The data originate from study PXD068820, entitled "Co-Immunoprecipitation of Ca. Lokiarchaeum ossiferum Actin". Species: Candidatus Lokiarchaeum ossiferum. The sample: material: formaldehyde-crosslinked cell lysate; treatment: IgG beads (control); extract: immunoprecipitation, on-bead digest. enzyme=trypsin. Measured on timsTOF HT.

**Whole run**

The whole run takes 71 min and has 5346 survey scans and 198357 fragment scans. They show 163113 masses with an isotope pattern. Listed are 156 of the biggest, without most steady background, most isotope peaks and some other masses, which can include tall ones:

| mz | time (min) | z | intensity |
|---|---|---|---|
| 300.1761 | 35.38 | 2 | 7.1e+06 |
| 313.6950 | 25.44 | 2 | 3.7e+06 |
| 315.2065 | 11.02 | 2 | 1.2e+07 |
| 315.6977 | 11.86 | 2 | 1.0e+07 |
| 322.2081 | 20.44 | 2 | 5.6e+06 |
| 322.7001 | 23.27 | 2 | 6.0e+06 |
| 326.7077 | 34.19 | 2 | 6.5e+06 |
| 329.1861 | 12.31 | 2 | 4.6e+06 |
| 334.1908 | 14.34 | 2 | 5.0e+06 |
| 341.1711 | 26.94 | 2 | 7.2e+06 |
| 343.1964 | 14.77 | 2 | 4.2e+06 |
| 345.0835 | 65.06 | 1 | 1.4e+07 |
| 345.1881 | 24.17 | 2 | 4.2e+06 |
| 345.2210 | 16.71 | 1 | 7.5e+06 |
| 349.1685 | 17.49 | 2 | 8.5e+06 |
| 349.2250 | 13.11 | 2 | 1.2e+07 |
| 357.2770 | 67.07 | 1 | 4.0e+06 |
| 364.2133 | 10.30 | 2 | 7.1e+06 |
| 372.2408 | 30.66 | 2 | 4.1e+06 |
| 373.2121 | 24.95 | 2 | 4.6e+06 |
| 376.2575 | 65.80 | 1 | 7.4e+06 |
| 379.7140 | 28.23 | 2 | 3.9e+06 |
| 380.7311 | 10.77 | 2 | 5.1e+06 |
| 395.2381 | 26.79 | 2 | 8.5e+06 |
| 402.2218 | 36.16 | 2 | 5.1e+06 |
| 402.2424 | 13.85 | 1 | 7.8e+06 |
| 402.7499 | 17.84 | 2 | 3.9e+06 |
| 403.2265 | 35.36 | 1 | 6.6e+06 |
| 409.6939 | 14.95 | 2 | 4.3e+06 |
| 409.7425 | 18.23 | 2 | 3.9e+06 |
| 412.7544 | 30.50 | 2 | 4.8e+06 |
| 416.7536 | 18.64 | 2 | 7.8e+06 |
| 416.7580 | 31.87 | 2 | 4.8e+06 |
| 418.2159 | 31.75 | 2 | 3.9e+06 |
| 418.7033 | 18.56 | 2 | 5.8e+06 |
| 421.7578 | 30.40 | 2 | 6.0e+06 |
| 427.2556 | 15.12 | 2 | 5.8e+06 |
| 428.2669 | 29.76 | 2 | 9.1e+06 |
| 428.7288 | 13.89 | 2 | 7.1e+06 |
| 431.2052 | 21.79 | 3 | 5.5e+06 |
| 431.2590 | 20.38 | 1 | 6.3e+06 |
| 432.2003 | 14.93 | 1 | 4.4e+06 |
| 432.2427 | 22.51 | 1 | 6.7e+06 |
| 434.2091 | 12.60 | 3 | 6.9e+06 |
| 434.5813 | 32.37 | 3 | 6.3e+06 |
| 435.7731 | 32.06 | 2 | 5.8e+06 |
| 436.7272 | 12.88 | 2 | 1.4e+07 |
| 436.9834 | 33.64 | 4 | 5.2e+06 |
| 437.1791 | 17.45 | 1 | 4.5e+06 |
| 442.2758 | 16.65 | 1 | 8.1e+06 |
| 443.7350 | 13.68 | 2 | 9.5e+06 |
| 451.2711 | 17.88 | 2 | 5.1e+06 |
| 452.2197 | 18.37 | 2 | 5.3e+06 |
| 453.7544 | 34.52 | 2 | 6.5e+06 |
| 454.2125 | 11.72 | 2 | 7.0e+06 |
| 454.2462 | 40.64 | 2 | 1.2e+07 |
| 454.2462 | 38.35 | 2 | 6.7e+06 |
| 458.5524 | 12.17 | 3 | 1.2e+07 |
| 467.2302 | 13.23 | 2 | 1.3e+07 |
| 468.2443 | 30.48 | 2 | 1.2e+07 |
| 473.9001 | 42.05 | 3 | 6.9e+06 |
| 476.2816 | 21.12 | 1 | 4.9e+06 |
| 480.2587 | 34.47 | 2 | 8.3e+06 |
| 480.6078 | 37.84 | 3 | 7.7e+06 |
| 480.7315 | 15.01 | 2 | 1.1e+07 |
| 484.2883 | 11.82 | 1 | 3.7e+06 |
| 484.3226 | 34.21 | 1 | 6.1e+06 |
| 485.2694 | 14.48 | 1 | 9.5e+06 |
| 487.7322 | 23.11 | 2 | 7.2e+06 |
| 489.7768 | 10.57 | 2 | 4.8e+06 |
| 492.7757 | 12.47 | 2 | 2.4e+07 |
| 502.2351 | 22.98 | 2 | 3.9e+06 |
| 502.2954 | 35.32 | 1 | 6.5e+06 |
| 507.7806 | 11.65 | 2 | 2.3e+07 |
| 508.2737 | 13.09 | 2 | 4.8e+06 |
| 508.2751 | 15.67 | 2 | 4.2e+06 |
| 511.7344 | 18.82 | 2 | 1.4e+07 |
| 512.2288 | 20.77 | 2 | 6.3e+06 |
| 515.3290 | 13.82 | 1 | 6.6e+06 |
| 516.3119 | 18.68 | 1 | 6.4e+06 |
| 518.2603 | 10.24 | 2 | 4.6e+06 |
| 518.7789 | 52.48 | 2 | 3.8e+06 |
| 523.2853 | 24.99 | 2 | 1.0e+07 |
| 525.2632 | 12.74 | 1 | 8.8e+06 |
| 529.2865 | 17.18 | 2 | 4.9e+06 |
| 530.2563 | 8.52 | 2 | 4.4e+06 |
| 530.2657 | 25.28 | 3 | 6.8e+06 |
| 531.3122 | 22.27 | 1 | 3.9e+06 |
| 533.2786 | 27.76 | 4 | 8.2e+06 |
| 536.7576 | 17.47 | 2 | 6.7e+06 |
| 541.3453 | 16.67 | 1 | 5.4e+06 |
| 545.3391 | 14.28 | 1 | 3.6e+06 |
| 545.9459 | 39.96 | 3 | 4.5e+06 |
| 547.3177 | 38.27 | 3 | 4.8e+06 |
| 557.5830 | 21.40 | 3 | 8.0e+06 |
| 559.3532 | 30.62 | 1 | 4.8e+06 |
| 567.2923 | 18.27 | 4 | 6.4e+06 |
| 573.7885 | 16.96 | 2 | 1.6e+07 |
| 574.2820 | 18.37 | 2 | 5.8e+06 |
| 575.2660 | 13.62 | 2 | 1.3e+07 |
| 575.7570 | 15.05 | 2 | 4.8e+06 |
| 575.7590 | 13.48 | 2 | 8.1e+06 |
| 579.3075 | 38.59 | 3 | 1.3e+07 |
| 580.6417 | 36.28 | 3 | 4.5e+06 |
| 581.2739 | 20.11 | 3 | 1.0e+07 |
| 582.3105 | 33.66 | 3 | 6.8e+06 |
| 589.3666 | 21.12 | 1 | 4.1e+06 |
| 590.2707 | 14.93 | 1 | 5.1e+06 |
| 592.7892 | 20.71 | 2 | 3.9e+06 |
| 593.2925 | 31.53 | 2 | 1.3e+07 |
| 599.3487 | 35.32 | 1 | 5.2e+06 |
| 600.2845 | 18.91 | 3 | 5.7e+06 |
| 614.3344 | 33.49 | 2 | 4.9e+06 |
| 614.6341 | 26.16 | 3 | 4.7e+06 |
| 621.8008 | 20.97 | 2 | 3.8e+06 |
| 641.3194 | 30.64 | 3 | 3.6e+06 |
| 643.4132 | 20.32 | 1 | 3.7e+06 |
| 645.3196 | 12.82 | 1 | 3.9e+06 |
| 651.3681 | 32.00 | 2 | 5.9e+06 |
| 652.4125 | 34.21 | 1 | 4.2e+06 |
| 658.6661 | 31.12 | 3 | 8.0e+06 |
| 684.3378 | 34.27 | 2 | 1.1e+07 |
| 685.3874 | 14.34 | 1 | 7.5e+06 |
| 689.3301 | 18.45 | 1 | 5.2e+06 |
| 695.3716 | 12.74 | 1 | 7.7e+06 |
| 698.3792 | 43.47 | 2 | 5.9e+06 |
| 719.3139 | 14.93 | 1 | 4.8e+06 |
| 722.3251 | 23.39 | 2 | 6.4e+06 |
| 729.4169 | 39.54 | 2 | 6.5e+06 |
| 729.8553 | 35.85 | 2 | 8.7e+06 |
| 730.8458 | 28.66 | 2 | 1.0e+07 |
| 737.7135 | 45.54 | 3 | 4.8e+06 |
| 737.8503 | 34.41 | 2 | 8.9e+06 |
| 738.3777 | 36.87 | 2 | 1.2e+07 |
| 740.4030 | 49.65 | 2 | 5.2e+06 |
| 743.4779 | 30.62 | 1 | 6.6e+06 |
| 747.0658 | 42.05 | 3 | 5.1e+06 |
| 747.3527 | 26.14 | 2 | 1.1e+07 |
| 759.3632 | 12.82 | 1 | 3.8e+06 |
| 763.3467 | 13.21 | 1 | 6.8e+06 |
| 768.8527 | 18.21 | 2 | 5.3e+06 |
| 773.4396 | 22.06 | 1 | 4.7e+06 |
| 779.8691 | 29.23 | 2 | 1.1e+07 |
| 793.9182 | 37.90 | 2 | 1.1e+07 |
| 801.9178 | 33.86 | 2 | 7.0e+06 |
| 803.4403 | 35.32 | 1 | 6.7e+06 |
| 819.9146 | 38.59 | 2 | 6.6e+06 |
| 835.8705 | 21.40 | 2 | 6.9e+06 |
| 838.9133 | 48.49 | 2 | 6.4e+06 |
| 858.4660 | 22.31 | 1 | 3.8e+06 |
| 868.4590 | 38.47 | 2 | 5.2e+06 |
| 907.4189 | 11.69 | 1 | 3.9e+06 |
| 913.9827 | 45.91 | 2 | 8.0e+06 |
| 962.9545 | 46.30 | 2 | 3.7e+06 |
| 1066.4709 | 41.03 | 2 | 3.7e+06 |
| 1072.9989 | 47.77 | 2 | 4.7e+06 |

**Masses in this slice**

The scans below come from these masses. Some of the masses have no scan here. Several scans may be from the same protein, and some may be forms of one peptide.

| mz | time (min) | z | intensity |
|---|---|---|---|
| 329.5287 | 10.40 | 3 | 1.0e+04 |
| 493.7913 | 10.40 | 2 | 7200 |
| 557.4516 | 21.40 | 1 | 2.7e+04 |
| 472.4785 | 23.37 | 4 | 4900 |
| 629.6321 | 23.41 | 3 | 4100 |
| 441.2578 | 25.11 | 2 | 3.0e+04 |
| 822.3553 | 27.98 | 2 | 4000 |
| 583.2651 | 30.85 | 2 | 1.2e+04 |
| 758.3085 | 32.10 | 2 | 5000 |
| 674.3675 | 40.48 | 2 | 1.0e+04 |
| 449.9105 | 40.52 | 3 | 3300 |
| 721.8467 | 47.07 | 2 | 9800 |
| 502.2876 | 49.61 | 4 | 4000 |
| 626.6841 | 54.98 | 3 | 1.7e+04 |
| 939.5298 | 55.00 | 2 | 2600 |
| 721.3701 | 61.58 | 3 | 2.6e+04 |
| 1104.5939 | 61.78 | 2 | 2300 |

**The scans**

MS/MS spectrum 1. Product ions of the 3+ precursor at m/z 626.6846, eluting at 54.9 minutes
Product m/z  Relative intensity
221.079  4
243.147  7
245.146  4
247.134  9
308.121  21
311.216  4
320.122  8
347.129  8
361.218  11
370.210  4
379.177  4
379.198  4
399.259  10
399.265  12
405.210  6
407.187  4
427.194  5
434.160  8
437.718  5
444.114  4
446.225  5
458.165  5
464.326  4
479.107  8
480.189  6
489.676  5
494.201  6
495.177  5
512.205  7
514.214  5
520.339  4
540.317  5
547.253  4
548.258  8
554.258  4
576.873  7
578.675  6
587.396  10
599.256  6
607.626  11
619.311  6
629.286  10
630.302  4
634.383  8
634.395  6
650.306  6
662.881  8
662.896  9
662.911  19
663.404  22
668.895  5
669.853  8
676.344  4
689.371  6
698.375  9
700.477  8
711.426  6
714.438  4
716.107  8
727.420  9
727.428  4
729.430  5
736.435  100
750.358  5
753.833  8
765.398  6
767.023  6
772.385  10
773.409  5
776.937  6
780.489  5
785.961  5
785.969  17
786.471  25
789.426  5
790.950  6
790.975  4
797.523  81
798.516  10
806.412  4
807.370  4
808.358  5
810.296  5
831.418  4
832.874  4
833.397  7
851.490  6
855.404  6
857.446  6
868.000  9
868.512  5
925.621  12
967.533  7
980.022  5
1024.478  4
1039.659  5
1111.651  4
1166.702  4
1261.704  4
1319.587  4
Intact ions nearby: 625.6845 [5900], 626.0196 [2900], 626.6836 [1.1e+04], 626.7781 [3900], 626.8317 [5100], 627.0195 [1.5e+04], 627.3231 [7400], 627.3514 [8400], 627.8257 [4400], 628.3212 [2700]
Putative peptide: SGYVFGDINKPLLLSVR 99%
Interpreted peaks:
  361.22 y3
  587.40 y5
  700.48 y6
  797.52 y7
  399.27 y7++
  925.62 y8
  1039.66 y9
  520.34 y9++
  576.87 y10++
  634.40 y11++
  662.90 y12++
  736.44 y13++
  785.97 y14++
  308.12 b3
  407.19 b4
  554.26 b5
  780.49 y7-NH3
  727.43 y13-H2O++
  379.20 a4
  320.12 FGD internal
  786.47 y14++ M+1

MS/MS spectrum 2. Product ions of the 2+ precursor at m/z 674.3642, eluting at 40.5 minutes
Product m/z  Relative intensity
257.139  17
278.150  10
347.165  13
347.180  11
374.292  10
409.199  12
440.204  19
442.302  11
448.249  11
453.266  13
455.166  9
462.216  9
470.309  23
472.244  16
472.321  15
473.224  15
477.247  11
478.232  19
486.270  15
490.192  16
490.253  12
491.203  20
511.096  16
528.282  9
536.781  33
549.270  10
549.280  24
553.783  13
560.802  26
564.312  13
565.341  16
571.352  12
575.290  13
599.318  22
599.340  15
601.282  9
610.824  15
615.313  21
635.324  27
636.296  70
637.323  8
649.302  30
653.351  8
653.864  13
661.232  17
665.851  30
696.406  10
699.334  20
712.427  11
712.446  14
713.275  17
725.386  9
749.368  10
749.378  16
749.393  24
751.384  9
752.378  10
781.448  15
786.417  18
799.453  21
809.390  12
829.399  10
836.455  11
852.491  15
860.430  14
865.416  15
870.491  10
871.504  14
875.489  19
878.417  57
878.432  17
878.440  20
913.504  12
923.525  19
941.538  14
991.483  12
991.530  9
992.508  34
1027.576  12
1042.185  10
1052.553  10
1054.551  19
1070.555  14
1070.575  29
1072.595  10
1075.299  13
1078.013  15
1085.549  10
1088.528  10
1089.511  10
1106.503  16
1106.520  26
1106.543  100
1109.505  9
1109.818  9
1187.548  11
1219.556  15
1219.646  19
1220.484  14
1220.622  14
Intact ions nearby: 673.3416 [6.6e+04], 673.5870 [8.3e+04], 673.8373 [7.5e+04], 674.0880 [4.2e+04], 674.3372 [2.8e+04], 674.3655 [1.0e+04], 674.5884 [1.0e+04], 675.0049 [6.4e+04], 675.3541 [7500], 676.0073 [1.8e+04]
Putative peptide: KLDIELSAAEMK 99%
Interpreted peaks:
  278.15 y2
  478.23 y4
  549.27 y5
  636.30 y6
  749.39 y7
  878.43 y8
  991.53 y9
  1106.54 y10
  553.78 y10++
  1219.65 y11
  599.34 b5
  712.43 b6
  799.45 b7
  870.49 b8
  941.54 b9
  1070.58 b10
  860.43 y8-H2O
  1088.53 y10-H2O
  1089.51 y10-NH3
  453.27 b4-NH3
  781.45 b7-H2O
  852.49 b8-H2O
  923.53 b9-H2O
  1052.55 b10-H2O
  665.85 p-NH3++

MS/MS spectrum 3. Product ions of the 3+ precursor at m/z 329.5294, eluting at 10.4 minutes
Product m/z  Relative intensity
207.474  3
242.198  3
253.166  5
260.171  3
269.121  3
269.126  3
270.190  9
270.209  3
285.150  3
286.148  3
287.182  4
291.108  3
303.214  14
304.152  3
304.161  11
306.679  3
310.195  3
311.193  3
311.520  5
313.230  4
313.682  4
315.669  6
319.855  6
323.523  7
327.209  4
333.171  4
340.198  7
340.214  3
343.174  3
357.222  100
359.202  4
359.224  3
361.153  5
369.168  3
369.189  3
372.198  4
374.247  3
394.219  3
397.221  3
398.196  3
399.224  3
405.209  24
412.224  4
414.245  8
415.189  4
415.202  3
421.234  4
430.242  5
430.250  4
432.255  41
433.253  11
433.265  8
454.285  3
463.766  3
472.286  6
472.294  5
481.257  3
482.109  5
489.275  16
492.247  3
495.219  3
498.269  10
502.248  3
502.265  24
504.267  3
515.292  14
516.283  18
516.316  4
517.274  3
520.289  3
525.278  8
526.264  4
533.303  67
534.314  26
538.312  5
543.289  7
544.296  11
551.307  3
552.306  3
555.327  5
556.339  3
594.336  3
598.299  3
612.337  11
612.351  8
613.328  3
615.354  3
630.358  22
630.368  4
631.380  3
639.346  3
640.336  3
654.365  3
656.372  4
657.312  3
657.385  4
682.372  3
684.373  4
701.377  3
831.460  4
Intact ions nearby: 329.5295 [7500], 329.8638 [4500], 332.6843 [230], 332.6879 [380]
Putative peptide: RISPTERK 99%
Interpreted peaks:
  303.21 y2
  432.26 y3
  533.30 y4
  630.36 y5
  359.20 y6++
  270.19 b2
  357.22 b3
  454.29 b4
  555.33 b5
  684.37 b6
  414.25 y3-H2O
  515.29 y4-H2O
  516.28 y4-NH3
  612.35 y5-H2O
  613.33 y5-NH3
  306.68 y5-H2O++
  253.17 b2-NH3
  340.20 b3-NH3
  412.22 b7-NH3++
  242.20 a2
  656.37 a6
  323.52 p-H2O+++
  286.15 ER internal
  399.22 ISPT internal

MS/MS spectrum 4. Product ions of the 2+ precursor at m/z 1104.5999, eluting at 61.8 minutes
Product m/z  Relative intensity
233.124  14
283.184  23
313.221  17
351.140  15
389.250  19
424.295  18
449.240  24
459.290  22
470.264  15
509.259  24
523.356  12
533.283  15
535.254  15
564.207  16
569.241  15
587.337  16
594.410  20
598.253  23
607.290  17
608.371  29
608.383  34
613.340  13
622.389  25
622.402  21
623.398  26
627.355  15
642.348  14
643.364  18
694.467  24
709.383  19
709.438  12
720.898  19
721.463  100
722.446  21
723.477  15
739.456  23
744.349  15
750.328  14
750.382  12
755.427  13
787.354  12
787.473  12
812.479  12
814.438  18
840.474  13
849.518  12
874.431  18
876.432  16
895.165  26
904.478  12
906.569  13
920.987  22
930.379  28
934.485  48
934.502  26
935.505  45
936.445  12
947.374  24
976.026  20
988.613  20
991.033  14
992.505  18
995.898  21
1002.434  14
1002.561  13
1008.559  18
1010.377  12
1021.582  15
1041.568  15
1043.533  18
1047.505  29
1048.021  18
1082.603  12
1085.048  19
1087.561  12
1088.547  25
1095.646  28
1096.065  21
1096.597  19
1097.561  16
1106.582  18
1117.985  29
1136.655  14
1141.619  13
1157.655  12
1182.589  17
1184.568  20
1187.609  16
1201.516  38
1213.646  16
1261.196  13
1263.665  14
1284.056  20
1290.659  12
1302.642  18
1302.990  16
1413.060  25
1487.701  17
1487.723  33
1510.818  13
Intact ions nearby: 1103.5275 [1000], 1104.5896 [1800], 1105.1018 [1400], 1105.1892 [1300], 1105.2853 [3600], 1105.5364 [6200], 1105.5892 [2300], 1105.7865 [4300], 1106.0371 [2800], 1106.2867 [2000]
Putative peptide: GIGLPAIVGAGDLEIDEEAGIAK 90%
Interpreted peaks:
  459.29 y5
  1187.61 y11
  1302.64 y12
  1487.72 y15
  934.49 y19++
  991.03 y20++
  622.39 b7
  721.46 b8
  849.52 b10
  1021.58 b12
  313.22 y3-H2O
  1096.07 p-NH3++

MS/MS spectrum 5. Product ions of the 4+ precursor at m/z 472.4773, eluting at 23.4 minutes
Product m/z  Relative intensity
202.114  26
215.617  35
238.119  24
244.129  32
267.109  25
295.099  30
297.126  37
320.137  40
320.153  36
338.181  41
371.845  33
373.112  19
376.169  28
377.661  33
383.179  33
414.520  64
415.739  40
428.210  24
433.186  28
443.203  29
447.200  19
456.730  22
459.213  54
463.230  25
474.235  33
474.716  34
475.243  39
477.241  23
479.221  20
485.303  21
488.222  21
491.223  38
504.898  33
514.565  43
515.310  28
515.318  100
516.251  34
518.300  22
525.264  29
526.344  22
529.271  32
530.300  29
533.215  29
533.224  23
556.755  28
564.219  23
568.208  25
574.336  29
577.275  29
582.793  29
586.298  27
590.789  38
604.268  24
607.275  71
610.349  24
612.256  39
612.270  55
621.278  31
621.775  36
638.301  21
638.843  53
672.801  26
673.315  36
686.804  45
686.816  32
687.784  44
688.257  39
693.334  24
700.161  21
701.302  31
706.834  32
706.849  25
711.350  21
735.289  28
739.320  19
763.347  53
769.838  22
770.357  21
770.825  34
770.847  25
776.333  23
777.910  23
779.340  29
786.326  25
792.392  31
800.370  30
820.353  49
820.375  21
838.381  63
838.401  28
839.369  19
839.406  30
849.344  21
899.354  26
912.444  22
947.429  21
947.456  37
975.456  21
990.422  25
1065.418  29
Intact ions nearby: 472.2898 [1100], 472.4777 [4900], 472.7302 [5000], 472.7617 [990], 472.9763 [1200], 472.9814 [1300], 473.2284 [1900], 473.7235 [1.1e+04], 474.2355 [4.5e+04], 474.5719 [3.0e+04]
Putative peptide: HSLHYAEHHEMPSALK 99%
Interpreted peaks:
  515.32 y5
  912.44 y8
  456.73 y8++
  525.26 y9++
  706.83 y12++
  338.18 b3
  475.24 b4
  638.30 b5
  838.38 b7
  975.46 b8
  488.22 b8++
  556.76 b9++
  621.28 b10++
  414.52 b10+++
  686.80 b11++
  516.25 y9-H2O++
  820.38 b7-H2O
  479.22 b8-H2O++
  612.27 b10-H2O++
  769.84 b13-H2O++
  621.78 b10++ M+1

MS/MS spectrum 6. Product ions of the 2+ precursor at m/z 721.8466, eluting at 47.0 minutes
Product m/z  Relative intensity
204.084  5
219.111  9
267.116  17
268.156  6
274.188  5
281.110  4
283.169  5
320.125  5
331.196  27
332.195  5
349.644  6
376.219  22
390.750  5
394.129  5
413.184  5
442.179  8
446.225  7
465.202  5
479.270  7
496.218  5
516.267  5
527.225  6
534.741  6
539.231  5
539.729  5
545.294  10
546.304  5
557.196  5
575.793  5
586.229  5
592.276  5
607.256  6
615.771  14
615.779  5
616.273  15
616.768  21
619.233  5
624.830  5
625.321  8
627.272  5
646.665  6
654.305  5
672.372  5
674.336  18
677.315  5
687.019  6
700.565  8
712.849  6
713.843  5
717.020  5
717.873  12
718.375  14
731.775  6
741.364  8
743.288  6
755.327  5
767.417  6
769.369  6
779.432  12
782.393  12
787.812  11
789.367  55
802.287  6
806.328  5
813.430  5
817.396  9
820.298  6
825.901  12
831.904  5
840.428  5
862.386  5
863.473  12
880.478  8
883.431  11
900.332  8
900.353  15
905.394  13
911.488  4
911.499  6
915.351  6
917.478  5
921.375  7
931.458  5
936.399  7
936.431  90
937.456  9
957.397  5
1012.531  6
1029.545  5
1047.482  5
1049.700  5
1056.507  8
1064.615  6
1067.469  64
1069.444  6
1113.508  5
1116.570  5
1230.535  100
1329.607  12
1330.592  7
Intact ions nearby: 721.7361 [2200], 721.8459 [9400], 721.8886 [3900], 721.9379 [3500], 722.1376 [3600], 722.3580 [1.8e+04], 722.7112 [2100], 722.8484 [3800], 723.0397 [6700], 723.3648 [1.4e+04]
Putative peptide: IVYMFDEVDPSK 99%
Interpreted peaks:
  331.20 y3
  446.23 y4
  545.29 y5
  674.34 y6
  789.37 y7
  936.43 y8
  1067.47 y9
  1230.54 y10
  615.77 y10++
  1329.61 y11
  376.22 b3
  769.37 b6
  607.26 y10-NH3++
  741.36 a6
  712.85 p-H2O++
  442.18 YMF internal
  616.27 y10++ M+1

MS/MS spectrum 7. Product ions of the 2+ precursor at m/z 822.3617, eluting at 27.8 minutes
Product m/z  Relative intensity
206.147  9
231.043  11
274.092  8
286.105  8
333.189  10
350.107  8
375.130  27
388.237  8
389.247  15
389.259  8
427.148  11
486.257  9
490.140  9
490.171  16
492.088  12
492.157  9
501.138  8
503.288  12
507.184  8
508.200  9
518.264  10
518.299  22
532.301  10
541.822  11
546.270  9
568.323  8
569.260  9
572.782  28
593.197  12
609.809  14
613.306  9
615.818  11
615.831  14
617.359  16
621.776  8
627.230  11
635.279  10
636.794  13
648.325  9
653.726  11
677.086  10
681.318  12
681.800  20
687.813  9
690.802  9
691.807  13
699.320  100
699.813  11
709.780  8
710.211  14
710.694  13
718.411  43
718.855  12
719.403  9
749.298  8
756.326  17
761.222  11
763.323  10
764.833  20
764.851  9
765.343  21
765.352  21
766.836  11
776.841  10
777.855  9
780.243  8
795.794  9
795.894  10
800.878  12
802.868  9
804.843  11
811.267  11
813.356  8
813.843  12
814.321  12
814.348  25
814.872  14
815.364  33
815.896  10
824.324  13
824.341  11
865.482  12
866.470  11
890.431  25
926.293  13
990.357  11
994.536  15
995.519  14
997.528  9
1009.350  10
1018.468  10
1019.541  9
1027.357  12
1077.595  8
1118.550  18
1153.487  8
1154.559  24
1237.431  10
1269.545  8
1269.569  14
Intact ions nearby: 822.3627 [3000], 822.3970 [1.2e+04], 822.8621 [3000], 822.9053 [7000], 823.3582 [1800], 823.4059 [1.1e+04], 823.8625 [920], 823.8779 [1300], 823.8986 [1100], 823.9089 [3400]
Putative peptide: DMQDC[+57.0215]EFTVENKK 99%
Interpreted peaks:
  389.25 y3
  518.30 y4
  617.36 y5
  718.41 y6
  865.48 y7
  994.54 y8
  1154.56 y9
  1269.57 y10
  699.32 y11++
  764.85 y12++
  375.13 b3
  926.29 b7
  1027.36 b8
  749.30 b12++
  569.26 y9-NH3++
  690.80 y11-NH3++
  756.33 y12-NH3++
  761.22 b6-H2O
  1009.35 b8-H2O
  1237.43 b10-H2O
  813.36 p-H2O++
  813.84 p-NH3++

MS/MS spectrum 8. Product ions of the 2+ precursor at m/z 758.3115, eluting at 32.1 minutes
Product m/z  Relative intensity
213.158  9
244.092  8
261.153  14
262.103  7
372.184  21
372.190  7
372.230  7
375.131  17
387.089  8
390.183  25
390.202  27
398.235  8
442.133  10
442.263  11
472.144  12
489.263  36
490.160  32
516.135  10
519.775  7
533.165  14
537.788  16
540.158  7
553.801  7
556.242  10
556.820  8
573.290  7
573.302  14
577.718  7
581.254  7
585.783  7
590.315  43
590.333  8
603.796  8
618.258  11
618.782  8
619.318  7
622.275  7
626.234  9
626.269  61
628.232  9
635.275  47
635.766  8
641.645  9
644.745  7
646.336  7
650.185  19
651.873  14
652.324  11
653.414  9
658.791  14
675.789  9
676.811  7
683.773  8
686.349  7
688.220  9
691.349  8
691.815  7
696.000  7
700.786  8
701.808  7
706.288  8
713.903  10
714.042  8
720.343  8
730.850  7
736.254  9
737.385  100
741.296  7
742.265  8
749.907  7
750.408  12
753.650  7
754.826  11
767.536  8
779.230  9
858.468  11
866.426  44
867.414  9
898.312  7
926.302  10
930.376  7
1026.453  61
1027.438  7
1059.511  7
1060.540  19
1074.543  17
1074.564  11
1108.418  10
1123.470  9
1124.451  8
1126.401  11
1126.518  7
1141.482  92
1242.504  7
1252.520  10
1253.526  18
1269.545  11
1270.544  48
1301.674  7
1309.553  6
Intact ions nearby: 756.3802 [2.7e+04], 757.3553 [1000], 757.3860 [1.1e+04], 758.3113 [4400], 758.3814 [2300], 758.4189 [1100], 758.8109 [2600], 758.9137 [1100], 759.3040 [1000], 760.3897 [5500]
Relative to scan 7, the neutral mass is about 128.10 Da lighter. The peaks in common include scan 7's b3 and b7. Shifted by that mass: scan 7's y3 to 261.15 (y2 here), y4 to 390.20 (y3 here), y5 to 489.26 (y4 here), y6 to 590.32 (y5 here), y7 to 737.39 (y6 here).
Putative peptide: DMQDC[+57.0215]EFTVENK 99%
Interpreted peaks:
  261.15 y2
  390.20 y3
  489.26 y4
  590.32 y5
  737.39 y6
  866.43 y7
  1026.45 y8
  1141.48 y9
  1269.55 y10
  635.28 y10++
  700.79 y11++
  375.13 b3
  490.16 b4
  650.19 b5
  779.23 b6
  926.30 b7
  1126.40 b9
  372.19 y3-H2O
  573.29 y5-NH3
  720.34 y6-NH3
  1123.47 y9-H2O
  1124.45 y9-NH3
  1252.52 y10-NH3
  626.27 y10-H2O++
  472.14 b4-H2O
  1108.42 b9-H2O
  898.31 a7
  244.09 QD internal
  533.17 QDC[+57.0215]E internal

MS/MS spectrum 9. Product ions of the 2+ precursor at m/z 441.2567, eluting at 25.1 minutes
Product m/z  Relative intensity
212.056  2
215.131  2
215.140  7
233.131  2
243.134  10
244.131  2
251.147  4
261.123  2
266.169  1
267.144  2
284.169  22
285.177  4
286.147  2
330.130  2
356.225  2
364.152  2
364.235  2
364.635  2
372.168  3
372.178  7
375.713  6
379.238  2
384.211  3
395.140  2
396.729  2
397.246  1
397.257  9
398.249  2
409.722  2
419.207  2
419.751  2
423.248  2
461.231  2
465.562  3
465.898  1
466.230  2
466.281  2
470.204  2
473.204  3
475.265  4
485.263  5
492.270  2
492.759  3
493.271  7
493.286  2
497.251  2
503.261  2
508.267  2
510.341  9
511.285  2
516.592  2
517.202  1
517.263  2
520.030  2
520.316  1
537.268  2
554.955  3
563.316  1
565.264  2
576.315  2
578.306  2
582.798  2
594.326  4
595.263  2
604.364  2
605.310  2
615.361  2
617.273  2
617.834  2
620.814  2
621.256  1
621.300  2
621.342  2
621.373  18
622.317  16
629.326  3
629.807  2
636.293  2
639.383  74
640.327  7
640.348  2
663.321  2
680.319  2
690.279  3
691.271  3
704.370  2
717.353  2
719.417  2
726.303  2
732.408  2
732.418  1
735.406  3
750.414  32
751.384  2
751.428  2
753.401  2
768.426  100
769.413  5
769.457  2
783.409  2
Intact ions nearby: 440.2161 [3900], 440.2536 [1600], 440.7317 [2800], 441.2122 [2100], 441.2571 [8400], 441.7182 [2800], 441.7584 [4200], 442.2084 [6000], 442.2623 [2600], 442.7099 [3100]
Putative peptide: IEELLHK 99%
Interpreted peaks:
  284.17 y2
  397.26 y3
  510.34 y4
  639.38 y5
  768.43 y6
  243.13 b2
  372.18 b3
  485.26 b4
  735.41 b6
  267.14 y2-NH3
  621.37 y5-H2O
  750.41 y6-H2O
  375.71 y6-H2O++
  215.14 a2
  364.24 LLH internal

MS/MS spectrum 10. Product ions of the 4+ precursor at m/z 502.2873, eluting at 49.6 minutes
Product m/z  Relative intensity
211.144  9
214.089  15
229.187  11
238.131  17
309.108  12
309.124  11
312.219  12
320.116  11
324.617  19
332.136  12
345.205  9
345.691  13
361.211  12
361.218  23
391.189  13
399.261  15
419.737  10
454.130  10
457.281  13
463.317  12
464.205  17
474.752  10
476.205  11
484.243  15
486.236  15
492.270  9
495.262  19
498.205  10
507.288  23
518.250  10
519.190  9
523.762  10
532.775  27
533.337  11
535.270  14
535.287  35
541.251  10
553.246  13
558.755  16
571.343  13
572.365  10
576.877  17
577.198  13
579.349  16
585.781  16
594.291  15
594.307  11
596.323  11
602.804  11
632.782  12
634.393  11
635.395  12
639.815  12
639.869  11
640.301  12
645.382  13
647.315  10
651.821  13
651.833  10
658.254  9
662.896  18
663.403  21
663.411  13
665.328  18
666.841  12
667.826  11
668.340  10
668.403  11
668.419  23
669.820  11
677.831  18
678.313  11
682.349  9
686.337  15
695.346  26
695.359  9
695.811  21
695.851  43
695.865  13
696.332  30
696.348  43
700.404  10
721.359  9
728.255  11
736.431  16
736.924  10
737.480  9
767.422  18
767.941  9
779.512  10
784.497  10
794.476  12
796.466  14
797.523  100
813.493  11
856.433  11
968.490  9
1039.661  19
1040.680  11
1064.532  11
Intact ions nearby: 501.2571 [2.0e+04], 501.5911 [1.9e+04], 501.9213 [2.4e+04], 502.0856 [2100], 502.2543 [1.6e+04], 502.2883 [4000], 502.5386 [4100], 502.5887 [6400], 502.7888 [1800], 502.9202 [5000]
Relative to scan 1, this peptide measures about 128.09 Da heavier. The peaks in common include scan 1's y3, y7, y7++, y9, y10++, y11++, y12++ and y13++. Shifted by that mass: scan 1's b4 to 535.29 (b5 here), b5 to 682.35 (b6 here).
Putative peptide: KSGYVFGDINKPLLLSVR 90%
Interpreted peaks:
  361.22 y3
  797.52 y7
  399.26 y7++
  463.32 y8++
  1039.66 y9
  576.88 y10++
  634.39 y11++
  662.90 y12++
  736.43 y13++
  535.29 b5
  682.35 b6
  484.24 b9++
  457.28 y4-NH3
  779.51 y7-H2O
  665.33 b6-NH3
  721.36 b7-H2O
  596.32 b11-H2O++
  507.29 a5
  663.40 y12++ M+1

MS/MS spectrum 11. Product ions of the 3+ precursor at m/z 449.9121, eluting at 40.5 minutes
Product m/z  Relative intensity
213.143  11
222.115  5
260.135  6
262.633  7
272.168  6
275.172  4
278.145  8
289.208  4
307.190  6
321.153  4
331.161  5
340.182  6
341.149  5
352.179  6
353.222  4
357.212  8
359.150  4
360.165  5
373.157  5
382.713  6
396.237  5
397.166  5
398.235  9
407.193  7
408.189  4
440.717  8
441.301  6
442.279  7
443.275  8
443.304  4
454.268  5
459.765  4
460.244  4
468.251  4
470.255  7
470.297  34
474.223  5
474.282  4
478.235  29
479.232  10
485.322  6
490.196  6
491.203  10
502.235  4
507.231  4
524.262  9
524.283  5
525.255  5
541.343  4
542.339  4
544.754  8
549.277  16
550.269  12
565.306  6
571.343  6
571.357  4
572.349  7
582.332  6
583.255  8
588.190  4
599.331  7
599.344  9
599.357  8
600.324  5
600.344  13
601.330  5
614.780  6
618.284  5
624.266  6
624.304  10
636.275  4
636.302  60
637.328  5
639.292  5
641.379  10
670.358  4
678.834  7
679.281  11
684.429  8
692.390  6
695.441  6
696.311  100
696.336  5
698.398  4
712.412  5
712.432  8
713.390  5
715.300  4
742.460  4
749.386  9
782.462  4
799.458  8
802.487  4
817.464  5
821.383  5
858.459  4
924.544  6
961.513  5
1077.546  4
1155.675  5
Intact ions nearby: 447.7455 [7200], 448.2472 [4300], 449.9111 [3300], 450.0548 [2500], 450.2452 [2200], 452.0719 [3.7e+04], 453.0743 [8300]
The same neutral mass as scan 2, at another charge and at about the same time. The peaks in common include that scan's b5, b6, b7, y4, y5, y6 and y7.
Putative peptide: KLDIELSAAEMK 99%
Interpreted peaks:
  407.19 y3
  478.24 y4
  549.28 y5
  636.30 y6
  749.39 y7
  357.21 b3
  470.30 b4
  599.34 b5
  712.43 b6
  799.46 b7
  618.28 y6-H2O
  340.18 b3-NH3
  571.34 a5
  684.43 a6

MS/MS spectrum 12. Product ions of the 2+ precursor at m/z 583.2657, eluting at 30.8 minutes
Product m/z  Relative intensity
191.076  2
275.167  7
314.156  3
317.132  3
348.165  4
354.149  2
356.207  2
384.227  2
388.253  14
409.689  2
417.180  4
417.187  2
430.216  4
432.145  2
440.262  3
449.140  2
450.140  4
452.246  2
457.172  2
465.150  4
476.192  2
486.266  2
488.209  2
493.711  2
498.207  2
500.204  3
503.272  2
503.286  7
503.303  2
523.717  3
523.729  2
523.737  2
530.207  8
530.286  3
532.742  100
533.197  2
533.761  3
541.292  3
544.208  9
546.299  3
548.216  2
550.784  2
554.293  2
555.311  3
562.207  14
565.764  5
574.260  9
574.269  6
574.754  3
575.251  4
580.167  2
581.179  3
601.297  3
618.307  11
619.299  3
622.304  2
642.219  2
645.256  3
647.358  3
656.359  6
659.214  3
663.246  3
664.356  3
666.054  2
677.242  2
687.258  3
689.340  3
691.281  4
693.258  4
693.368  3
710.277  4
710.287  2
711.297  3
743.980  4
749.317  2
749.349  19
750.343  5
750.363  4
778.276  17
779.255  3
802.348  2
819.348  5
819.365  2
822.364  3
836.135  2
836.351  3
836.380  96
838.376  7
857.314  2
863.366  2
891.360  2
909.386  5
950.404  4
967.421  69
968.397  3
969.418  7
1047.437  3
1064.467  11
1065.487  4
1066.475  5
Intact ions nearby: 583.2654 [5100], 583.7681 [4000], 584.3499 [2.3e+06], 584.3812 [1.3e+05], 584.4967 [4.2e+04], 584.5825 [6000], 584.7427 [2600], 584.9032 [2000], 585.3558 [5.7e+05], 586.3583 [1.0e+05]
Putative peptide: TPMSMDDLQK 99%
Interpreted peaks:
  275.17 y2
  388.25 y3
  503.29 y4
  618.31 y5
  749.35 y6
  836.38 y7
  967.42 y8
  1064.47 y9
  532.74 y9++
  417.18 b4
  548.22 b5
  663.25 b6
  778.28 b7
  891.36 b8
  819.35 y7-NH3
  409.69 y7-H2O++
  950.40 y8-NH3
  1047.44 y9-NH3
  523.74 y9-H2O++
  530.21 b5-H2O
  863.37 a8
  574.26 p-H2O++
  574.75 p-NH3++
  575.25 p-NH3++ M+1

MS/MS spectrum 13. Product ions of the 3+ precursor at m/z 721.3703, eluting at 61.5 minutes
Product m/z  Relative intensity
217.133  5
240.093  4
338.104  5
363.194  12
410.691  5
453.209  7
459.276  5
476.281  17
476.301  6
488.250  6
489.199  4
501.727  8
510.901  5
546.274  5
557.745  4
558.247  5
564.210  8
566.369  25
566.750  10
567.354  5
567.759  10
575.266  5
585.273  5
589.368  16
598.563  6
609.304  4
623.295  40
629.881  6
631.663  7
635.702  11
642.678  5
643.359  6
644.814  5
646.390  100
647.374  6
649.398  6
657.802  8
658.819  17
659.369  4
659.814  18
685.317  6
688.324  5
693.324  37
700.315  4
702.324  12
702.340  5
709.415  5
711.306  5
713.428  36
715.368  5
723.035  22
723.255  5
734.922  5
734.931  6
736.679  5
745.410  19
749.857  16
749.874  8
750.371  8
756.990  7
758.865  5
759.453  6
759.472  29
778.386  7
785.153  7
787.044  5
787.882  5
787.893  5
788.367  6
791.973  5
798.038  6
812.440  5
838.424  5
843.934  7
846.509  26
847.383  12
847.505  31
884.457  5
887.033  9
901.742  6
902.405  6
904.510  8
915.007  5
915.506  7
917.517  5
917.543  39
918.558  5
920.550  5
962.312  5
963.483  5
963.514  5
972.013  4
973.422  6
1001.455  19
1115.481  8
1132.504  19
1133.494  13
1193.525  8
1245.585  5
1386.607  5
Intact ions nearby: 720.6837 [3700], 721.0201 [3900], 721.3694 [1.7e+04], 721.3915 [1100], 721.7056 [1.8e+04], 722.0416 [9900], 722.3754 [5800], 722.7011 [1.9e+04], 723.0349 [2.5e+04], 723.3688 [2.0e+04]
Putative peptide: ETKPEDFPGMIASIGILTSR 99%
Interpreted peaks:
  363.19 y3
  476.28 y4
  589.37 y5
  646.39 y6
  759.47 y7
  846.51 y8
  917.54 y9
  459.28 y9++
  700.32 b6
  847.38 b7
  1001.46 b9
  1132.50 b10
  566.75 b10++
  1245.59 b11
  623.30 b11++
  658.82 b12++
  702.32 b13++
  758.87 b14++
  843.93 b16++
  1115.48 b10-NH3
  557.75 b10-H2O++
  558.25 b10-NH3++
  1386.61 b13-NH3
  693.32 b13-H2O++
  749.87 b14-H2O++
  750.37 b14-NH3++
  778.39 b15-H2O++
  715.37 p-H2O+++
  489.20 PEDF internal

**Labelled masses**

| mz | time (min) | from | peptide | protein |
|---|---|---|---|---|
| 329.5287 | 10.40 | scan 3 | RISPTERK | pyruvate, phosphate dikinase (A0ABY6HRP1) |
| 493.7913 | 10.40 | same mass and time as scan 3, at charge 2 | RISPTERK | pyruvate, phosphate dikinase (A0ABY6HRP1) |
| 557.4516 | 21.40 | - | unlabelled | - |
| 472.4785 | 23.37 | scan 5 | HSLHYAEHHEMPSALK | pyruvate, phosphate dikinase (A0ABY6HRP1) |
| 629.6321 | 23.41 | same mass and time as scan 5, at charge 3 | HSLHYAEHHEMPSALK | pyruvate, phosphate dikinase (A0ABY6HRP1) |
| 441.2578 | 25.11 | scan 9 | IEELLHK | pyruvate, phosphate dikinase (A0ABY6HRP1) |
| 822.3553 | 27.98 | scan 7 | DMQDC[+57.0215]EFTVENKK | pyruvate, phosphate dikinase (A0ABY6HRP1) |
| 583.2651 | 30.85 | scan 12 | TPMSMDDLQK | pyruvate, phosphate dikinase (A0ABY6HRP1) |
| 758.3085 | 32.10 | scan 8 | DMQDC[+57.0215]EFTVENK | pyruvate, phosphate dikinase (A0ABY6HRP1) |
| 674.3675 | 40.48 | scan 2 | KLDIELSAAEMK | pyruvate, phosphate dikinase (A0ABY6HRP1) |
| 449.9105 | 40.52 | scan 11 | KLDIELSAAEMK | pyruvate, phosphate dikinase (A0ABY6HRP1) |
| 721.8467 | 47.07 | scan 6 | IVYMFDEVDPSK | pyruvate, phosphate dikinase (A0ABY6HRP1) |
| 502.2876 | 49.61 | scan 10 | KSGYVFGDINKPLLLSVR | pyruvate, phosphate dikinase (A0ABY6HRP1) |
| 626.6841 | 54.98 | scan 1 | SGYVFGDINKPLLLSVR | pyruvate, phosphate dikinase (A0ABY6HRP1) |
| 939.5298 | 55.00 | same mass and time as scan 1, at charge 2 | SGYVFGDINKPLLLSVR | pyruvate, phosphate dikinase (A0ABY6HRP1) |
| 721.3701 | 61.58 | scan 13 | ETKPEDFPGMIASIGILTSR | pyruvate, phosphate dikinase (A0ABY6HRP1) |
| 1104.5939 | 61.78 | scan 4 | GIGLPAIVGAGDLEIDEEAGIAK | pyruvate, phosphate dikinase (A0ABY6HRP1) |

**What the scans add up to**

- Scans 1, 2, 3, 4, 5, 6, 7, 8, 9, 10, 11, 12 and 13: 12 peptides of pyruvate, phosphate dikinase (NEF87_001511, A0ABY6HRP1). These scans cover residues 6-17, 55-70, 83-100, 172-183, 291-300, 322-334, 377-391, 432-451 and 464-486 of its 894 residues.